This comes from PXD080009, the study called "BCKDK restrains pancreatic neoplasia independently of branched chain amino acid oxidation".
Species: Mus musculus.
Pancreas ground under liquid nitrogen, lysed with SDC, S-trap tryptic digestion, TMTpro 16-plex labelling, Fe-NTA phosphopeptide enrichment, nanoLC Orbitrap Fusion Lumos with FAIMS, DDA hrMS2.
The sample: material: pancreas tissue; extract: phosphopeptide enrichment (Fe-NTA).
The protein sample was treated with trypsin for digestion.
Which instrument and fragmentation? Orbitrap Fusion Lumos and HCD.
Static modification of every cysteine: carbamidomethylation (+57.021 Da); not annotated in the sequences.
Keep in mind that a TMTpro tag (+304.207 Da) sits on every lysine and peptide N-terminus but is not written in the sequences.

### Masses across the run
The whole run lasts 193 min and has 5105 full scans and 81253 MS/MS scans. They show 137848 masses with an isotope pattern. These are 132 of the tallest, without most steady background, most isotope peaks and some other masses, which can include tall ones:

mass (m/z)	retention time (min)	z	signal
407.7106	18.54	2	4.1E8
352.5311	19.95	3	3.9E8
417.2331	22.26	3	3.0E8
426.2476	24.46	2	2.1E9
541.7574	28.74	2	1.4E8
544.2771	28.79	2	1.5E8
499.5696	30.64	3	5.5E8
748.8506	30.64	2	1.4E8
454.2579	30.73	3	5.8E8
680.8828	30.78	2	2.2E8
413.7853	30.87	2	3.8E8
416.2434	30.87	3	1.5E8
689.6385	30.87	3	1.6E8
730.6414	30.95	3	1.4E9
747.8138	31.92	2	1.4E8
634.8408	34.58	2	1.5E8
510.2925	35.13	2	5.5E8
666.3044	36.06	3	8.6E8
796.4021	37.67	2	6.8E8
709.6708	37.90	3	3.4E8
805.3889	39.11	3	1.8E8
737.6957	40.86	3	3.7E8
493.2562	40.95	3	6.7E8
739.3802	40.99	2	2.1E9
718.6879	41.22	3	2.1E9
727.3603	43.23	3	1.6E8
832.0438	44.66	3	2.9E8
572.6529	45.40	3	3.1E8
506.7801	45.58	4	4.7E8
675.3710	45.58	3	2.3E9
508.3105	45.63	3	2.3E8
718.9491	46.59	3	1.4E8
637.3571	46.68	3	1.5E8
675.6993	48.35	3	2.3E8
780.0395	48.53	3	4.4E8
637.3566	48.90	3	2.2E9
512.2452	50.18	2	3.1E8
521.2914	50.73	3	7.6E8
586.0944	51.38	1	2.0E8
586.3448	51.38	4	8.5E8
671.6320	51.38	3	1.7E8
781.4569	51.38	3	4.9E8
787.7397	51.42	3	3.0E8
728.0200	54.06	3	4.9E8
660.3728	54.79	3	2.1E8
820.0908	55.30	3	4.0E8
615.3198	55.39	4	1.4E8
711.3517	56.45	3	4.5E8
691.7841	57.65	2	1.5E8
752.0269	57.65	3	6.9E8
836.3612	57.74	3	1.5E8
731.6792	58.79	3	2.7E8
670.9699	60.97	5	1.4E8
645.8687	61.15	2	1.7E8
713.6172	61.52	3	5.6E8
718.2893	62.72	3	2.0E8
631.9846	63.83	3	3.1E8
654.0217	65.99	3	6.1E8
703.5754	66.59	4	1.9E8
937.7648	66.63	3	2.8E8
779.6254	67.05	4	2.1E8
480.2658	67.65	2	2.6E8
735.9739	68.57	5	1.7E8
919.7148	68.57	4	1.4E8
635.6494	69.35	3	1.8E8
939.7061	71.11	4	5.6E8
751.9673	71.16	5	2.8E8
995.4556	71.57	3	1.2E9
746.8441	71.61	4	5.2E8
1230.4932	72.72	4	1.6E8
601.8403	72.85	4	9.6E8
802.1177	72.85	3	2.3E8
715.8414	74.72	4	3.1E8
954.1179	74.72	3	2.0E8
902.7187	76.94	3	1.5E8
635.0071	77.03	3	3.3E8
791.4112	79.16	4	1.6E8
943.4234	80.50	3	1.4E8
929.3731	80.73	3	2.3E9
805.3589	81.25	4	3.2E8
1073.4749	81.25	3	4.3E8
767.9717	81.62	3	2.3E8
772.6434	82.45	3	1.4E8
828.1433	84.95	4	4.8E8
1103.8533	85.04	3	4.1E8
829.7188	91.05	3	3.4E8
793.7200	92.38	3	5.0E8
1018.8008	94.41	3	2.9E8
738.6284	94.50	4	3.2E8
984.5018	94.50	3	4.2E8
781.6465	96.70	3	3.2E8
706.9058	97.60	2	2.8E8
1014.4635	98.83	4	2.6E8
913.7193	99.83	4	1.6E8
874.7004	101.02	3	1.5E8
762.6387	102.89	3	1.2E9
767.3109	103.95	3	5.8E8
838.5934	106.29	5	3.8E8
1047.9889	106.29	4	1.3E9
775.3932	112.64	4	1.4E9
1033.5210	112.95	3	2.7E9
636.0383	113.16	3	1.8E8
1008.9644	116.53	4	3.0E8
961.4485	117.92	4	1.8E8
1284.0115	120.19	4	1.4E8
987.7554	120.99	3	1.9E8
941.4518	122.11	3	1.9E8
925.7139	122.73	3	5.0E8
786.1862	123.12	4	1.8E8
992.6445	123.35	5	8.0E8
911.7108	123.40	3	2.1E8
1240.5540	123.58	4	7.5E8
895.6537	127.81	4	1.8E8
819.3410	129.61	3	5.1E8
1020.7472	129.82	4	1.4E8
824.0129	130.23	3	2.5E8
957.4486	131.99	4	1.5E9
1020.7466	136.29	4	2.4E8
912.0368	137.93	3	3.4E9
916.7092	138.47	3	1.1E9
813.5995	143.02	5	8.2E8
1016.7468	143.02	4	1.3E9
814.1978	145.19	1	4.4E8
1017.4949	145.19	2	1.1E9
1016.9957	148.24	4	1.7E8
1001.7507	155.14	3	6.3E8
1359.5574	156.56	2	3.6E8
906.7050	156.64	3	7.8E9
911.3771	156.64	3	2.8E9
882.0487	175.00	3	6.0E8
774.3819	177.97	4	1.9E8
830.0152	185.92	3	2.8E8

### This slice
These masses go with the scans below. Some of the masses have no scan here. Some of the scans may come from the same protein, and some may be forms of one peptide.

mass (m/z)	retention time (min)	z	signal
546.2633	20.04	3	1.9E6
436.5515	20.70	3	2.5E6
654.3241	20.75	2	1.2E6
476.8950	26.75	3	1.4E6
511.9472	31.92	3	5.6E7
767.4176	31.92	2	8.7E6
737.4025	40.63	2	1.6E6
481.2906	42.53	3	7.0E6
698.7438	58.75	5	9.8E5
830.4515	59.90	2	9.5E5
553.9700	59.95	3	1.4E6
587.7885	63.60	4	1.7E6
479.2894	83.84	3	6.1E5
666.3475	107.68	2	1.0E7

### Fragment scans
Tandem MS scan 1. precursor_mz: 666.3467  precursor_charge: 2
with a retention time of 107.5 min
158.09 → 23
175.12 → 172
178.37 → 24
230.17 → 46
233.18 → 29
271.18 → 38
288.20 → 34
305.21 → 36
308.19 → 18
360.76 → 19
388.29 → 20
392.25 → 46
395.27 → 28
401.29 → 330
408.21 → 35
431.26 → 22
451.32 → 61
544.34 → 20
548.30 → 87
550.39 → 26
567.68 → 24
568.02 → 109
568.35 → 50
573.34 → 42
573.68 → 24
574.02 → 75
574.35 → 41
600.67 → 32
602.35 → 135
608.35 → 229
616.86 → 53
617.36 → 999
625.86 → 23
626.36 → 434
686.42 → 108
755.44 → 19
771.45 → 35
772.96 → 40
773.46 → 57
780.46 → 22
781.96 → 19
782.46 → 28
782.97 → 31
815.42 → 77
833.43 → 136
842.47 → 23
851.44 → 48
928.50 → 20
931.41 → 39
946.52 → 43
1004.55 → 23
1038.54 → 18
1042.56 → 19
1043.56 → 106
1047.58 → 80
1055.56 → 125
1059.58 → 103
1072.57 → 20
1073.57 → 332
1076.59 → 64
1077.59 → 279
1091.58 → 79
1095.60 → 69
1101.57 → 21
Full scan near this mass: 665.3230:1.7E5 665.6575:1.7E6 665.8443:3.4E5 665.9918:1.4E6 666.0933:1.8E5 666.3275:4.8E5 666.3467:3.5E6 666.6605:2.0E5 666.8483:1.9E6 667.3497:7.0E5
Interpretation: SS(+79.97)SLGDLLR
Match confidence: 0.75
Could also be: SSS(+79.97)LGDLLR, 0.20
Localization is not certain.
Fragment assignments, taking the likeliest candidate: 158.09: y1-17, 175.12: y1, 271.18: y2-17, 288.20: y2, 305.21: intact tag, 392.25: b1, 401.29: y3, 548.30: b3-98, 573.34: y5, 617.36: precursor-98^2, 686.42: y6, 755.44: y7-18, 773.46: y7, 833.43: b6-98, 842.47: y8-98, 931.41: b6, 946.52: b7-98

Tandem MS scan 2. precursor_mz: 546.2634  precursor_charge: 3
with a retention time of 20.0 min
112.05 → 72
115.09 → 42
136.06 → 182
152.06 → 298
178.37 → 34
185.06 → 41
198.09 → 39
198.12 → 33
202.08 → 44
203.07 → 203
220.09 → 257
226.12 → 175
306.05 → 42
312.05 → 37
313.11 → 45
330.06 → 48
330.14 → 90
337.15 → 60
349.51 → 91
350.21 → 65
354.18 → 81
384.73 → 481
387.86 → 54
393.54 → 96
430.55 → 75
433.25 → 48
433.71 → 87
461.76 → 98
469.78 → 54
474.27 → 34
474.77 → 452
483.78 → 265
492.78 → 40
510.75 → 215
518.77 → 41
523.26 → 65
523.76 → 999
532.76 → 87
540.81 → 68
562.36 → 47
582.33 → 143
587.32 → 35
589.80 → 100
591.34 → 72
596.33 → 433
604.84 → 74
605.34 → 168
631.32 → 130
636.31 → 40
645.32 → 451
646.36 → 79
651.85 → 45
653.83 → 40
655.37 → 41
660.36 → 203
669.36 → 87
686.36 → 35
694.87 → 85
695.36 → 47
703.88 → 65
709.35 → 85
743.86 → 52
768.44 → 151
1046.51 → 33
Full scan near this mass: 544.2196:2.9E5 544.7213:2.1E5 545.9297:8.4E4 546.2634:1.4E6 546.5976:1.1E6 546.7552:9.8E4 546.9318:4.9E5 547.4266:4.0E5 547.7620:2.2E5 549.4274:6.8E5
Interpretation: TRHS(+79.97)PTPQQSN
Match confidence: 0.99
Fragment assignments: 198.12: int. PQ-28, 202.08: y2-18, 203.07: y2-17, 220.09: y2, 226.12: int. PQ, 330.14: y3-18, 350.21: b3^2, 354.18: int. PQQ, 384.73: b4-98^2, 433.25: b5-98^2, 433.71: b4^2, 483.78: b6-98^2, 523.76: b6-18^2, 532.76: b6^2, 562.36: b2, 596.33: b8-98^2, 636.31: b8-18^2, 645.32: b8^2, 660.36: b9-98^2, 703.88: b10-98^2, 709.35: b9^2, 743.86: b10-18^2, 768.44: b4-98, 1046.51: b6-18

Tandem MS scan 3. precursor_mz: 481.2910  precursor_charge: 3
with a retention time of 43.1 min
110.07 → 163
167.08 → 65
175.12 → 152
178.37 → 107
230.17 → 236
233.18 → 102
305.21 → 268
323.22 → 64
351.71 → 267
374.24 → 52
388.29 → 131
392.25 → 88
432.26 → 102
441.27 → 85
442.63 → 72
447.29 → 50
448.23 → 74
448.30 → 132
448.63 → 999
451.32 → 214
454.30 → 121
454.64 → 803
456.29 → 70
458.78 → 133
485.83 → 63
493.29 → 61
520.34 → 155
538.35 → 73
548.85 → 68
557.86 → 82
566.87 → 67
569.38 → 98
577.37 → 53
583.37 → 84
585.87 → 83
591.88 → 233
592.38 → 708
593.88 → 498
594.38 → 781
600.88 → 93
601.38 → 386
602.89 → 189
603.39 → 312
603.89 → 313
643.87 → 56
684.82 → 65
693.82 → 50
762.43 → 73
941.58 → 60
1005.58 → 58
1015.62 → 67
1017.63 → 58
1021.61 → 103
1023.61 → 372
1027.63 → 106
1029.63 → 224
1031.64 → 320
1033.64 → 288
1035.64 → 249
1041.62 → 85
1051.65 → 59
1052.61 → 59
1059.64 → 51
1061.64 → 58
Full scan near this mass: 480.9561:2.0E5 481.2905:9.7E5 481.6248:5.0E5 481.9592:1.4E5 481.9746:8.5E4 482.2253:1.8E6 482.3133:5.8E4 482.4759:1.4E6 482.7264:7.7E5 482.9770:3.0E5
Interpretation: SKSEINR
Match confidence: 0.40
Fragment assignments: 175.12: y1, 305.21: intact tag, 392.25: b1, 447.29: b3-18^2, 456.29: b3^2, 577.37: b5^2, 1023.61: b4-17

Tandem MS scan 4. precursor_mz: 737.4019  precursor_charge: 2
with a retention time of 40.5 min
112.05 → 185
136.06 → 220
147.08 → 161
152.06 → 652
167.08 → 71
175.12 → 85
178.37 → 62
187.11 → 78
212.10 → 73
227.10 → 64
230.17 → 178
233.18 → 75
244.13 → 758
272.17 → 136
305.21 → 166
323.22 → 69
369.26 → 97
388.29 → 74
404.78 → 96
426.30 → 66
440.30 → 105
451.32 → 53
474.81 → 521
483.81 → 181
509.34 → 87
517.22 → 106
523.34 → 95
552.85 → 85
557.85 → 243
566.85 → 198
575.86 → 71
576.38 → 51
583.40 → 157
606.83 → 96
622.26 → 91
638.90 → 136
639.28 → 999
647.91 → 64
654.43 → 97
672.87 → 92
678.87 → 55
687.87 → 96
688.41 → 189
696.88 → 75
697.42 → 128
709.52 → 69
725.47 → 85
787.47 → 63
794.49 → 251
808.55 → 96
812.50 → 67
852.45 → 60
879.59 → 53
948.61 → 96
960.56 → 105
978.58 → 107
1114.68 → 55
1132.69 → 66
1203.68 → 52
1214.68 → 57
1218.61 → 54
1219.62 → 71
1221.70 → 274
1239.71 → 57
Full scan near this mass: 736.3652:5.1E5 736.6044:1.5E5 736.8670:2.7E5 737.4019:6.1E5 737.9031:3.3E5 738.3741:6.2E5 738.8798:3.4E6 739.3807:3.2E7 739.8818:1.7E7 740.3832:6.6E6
Interpretation: KAAS(+79.97)PSPQ
Match confidence: 0.85
Could also be: KAASPS(+79.97)PQ, 0.10
Localization is not certain.
Fragment assignments, taking the likeliest candidate: 147.08: y1, 227.10: y2-17, 244.13: y2, 305.21: intact tag, 474.81: b4-98^2, 523.34: b5-98^2, 566.85: b6-98^2, 606.83: b6-18^2, 688.41: precursor-98^2, 709.52: a1, 808.55: b2, 879.59: b3, 948.61: b4-98, 1132.69: b6-98

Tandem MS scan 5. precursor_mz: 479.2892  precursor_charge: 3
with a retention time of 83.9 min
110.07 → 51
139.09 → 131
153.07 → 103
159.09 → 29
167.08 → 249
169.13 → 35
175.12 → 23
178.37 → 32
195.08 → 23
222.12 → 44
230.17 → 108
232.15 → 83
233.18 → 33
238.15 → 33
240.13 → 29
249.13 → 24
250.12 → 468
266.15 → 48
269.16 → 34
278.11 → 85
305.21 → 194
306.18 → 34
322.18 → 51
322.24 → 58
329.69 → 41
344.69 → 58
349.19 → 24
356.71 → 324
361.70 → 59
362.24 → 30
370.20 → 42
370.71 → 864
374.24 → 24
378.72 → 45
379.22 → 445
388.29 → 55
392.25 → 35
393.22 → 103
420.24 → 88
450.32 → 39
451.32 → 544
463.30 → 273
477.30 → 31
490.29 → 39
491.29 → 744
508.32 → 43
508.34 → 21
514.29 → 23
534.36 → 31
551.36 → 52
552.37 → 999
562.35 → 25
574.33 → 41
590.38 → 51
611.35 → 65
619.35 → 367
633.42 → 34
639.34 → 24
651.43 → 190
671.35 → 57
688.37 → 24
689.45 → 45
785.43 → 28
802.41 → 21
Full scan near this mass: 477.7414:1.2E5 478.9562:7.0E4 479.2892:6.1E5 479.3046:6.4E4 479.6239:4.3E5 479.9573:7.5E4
Interpretation: WQS(-18.01)PVTK
Match confidence: 0.90
Fragment assignments: 139.09: int. S(-18.01)P-28, 159.09: Imm-W, 167.08: int. S(-18.01)P, 266.15: int. S(-18.01)PV, 305.21: intact tag, 451.32: y1, 463.30: a1, 491.29: b1, 534.36: y2-18, 552.37: y2, 619.35: b2, 633.42: y3-18, 651.43: y3, 671.35: b3-17, 688.37: b3, 785.43: b4

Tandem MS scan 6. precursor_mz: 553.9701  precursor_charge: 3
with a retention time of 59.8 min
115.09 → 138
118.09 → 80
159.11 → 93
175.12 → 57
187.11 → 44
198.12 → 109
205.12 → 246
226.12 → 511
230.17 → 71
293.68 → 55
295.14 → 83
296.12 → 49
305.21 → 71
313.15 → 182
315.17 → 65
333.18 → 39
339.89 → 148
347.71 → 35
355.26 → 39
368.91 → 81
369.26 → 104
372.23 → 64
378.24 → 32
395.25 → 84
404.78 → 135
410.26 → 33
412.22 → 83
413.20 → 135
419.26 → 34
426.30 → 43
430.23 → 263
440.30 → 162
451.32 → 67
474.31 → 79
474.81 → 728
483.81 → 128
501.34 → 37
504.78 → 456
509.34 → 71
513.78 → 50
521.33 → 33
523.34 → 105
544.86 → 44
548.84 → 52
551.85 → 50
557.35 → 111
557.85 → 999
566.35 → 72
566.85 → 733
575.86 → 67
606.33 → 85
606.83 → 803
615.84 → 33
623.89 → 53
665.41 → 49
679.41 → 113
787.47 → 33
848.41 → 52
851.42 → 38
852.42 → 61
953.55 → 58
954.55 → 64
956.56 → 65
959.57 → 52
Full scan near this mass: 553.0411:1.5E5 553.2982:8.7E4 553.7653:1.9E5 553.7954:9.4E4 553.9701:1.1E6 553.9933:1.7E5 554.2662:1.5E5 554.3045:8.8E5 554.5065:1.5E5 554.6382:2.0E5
Interpretation: KAAS(+79.97)PSPQSV
Match confidence: 0.90
Could also be: KAASPS(+79.97)PQSV, 0.10
Localization is not certain.
Fragment assignments, taking the likeliest candidate: 118.09: y1, 187.11: y2-18, 198.12: int. PQ-28, 205.12: y2, 226.12: int. PQ, 295.14: int. SPQ-18, 305.21: intact tag, 313.15: int. SPQ, 315.17: y3-18, 333.18: y3, 369.26: b1^2, 404.78: b2^2, 412.22: y4-18, 413.20: y4-17, 430.23: y4, 440.30: b3^2, 474.81: b4-98^2, 523.34: b5-98^2, 566.85: b6-98^2, 606.83: b6-18^2, 615.84: b6^2, 679.41: b8-98^2

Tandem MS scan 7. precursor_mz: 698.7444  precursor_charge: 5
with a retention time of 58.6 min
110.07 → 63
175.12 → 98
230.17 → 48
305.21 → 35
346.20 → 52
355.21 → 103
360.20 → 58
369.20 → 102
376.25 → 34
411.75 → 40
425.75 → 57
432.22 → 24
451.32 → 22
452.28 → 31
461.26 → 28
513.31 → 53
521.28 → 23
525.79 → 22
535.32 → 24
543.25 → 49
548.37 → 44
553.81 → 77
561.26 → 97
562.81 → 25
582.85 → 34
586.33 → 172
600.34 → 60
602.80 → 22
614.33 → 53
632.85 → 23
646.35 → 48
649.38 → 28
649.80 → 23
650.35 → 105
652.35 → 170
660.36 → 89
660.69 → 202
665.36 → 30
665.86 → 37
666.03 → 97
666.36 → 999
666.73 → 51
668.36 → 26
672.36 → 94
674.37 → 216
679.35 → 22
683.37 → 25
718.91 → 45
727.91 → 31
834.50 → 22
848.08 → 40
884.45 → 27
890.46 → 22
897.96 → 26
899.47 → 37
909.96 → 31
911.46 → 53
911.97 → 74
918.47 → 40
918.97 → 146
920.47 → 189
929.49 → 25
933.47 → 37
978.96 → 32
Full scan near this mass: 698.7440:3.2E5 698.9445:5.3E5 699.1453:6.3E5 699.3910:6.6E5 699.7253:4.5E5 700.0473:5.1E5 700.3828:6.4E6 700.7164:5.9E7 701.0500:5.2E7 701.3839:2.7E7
Interpretation: AHSHLAEEEGEDKEDSRPPT(+79.97)PVSQR
Match confidence: 0.65
Could also be: AHSHLAEEEGEDKEDS(+79.97)RPPTPVSQR, 0.25
Localization is not certain.
Fragment assignments, taking the likeliest candidate: 110.07: Imm-H, 175.12: y1, 305.21: intact tag, 360.20: b4-18^2, 369.20: b4^2, 376.25: b1, 425.75: b5^2, 461.26: b6^2, 513.31: b2, 525.79: b7^2, 553.81: y10-98^2, 586.33: y5, 600.34: b3, 602.80: y10^2

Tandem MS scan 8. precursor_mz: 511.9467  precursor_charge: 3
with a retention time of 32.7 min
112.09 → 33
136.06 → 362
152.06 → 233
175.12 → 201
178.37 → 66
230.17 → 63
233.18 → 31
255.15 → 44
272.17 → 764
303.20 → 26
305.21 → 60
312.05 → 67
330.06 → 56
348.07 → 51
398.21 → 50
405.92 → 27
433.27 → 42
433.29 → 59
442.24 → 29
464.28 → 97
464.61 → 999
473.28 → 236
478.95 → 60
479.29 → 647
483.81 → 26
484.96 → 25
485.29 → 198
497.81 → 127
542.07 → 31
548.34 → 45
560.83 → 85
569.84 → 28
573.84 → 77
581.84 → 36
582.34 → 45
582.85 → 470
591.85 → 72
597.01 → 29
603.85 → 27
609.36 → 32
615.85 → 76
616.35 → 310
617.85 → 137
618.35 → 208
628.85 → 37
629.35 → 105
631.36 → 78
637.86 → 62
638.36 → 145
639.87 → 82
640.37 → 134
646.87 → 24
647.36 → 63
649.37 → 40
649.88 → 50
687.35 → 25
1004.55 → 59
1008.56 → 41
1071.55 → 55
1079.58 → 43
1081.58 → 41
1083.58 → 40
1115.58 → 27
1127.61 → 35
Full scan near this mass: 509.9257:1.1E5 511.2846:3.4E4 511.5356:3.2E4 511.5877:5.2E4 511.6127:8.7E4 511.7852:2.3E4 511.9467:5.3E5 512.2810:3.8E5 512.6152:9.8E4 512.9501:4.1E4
Interpretation: QKETS(+79.97)PR
Match confidence: 0.85
Fragment assignments: 112.09: Imm-R-17, 175.12: y1, 255.15: y2-17, 272.17: y2, 305.21: intact tag, 433.27: b1, 433.29: b2^2, 442.24: y4-98, 479.29: precursor-98^3, 497.81: b3^2, 548.34: b4^2, 582.85: b5-98^2

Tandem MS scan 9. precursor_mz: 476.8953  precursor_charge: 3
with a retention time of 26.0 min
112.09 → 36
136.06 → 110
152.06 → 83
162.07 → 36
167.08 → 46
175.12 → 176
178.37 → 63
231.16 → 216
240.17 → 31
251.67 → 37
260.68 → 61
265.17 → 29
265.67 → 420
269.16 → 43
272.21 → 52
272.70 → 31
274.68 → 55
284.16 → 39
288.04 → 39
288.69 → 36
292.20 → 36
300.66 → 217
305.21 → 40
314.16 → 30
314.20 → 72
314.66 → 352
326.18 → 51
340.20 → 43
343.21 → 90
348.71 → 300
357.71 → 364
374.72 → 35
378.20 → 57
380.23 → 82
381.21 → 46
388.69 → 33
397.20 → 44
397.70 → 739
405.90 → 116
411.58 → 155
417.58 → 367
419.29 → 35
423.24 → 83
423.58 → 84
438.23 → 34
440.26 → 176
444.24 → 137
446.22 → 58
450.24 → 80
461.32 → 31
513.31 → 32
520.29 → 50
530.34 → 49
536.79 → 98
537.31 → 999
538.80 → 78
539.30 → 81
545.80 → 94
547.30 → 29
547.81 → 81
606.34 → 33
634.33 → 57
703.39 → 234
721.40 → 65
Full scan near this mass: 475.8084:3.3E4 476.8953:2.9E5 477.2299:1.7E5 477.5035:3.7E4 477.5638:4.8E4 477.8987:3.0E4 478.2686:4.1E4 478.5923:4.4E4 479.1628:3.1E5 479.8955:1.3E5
Interpretation: RS(+79.97)PS(+79.97)PPPAR
Match confidence: 0.99
Fragment assignments: 112.09: Imm-R-17, 175.12: y1, 231.16: b1^2, 265.67: b2-98^2, 269.16: y5^2, 305.21: intact tag, 314.20: b3-98^2, 314.66: b2^2, 326.18: y3-17, 343.21: y3, 397.70: b4-98^2, 423.24: y4-17, 440.26: y4, 444.24: precursor-98^3, 446.22: b5-98^2, 461.32: b1, 520.29: y5-17, 530.34: b2-98, 537.31: y5, 606.34: y6-98, 703.39: y7-98

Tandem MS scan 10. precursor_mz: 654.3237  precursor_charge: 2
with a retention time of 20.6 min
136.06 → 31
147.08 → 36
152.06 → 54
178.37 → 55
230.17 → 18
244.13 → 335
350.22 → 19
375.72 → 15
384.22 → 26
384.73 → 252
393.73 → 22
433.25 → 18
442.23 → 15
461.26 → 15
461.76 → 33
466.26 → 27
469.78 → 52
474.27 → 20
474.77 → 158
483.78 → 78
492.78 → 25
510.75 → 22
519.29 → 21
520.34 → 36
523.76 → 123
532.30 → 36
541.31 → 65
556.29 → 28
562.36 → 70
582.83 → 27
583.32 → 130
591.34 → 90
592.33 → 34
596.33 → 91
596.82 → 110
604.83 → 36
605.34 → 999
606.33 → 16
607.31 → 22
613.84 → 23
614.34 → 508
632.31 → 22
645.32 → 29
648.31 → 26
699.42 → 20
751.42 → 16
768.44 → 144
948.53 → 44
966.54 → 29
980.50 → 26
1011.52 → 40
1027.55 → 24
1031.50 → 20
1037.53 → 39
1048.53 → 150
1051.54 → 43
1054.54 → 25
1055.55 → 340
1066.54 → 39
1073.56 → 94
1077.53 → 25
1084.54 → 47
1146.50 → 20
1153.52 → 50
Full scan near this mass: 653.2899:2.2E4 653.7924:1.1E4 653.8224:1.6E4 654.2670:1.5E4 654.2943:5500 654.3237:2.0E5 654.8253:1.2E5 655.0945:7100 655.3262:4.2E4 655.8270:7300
Interpretation: TRHS(+79.97)PTPQ
Match confidence: 0.99
Fragment assignments: 147.08: y1, 244.13: y2, 384.73: b4-98^2, 433.25: b5-98^2, 442.23: y4, 483.78: b6-98^2, 523.76: b6-18^2, 532.30: b7-98^2, 562.36: b2, 605.34: precursor-98^2, 645.32: precursor-18^2, 648.31: y6-98, 699.42: b3, 768.44: b4-98, 966.54: b6-98

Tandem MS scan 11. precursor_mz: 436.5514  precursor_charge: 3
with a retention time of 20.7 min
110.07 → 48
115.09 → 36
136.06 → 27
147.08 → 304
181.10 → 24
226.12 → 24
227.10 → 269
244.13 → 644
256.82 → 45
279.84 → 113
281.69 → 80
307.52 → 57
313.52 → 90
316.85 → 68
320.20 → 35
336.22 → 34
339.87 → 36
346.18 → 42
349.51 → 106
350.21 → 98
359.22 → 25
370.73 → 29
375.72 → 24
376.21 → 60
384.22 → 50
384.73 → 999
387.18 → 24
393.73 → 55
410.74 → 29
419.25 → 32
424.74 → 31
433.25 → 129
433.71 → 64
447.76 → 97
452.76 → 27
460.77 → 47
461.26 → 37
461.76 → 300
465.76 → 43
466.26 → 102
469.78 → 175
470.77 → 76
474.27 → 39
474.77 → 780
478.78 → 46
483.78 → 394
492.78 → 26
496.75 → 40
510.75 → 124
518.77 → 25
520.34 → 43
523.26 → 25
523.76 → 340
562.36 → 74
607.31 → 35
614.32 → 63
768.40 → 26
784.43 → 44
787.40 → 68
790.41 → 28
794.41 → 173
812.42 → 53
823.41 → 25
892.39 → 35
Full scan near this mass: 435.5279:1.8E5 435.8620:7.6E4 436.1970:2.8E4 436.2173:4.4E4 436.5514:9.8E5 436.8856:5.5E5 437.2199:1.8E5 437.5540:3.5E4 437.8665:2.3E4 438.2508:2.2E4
The same neutral mass as scan 10, in a different charge state and at about the same time. Recurring here: scan 10's b2, y1 and y2.
Interpretation: TRHS(+79.97)PTPQ
Match confidence: 0.95
Fragment assignments: 110.07: Imm-H, 147.08: y1, 226.12: y2-18, 227.10: y2-17, 244.13: y2, 281.69: b2^2, 350.21: b3^2, 384.73: b4-98^2, 433.25: b5-98^2, 433.71: b4^2, 483.78: b6-98^2, 523.76: b6-18^2, 562.36: b2

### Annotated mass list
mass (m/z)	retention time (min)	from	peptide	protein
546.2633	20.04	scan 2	TRHS(+79.97)PTPQQSN	Srrm1
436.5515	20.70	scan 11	TRHS(+79.97)PTPQ	Srrm1
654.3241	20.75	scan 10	TRHS(+79.97)PTPQ	Srrm1
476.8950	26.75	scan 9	RS(+79.97)PS(+79.97)PPPAR	Srrm1
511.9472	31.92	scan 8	QKETS(+79.97)PR	Srrm1
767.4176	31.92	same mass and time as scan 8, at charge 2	QKETS(+79.97)PR	Srrm1
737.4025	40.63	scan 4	KAAS(+79.97)PSPQ (site uncertain)	a variant or close relative of Srrm1
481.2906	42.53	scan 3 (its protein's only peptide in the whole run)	SKSEINR (only a guess)	Gabrb3, if the peptide is right (rests on one peptide)
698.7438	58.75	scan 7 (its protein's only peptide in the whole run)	AHSHLAEEEGEDKEDSRPPT(+79.97)PVSQR (site uncertain)	Dpf2 (rests on one peptide)
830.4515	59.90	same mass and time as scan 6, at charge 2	KAAS(+79.97)PSPQSV (site uncertain)	a variant or close relative of Srrm1
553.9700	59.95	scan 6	KAAS(+79.97)PSPQSV (site uncertain)	a variant or close relative of Srrm1
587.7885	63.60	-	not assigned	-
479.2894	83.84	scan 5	WQS(-18.01)PVTK	Srrm1
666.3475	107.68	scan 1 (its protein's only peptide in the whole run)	SS(+79.97)SLGDLLR (site uncertain)	Plekho2 (rests on one peptide)

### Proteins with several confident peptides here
- Scans 2, 4, 5, 6, 8, 9, 10 and 11: 7 peptides of Serine/arginine repetitive matrix protein 1 (Srrm1, Q52KI8) or of its close relatives.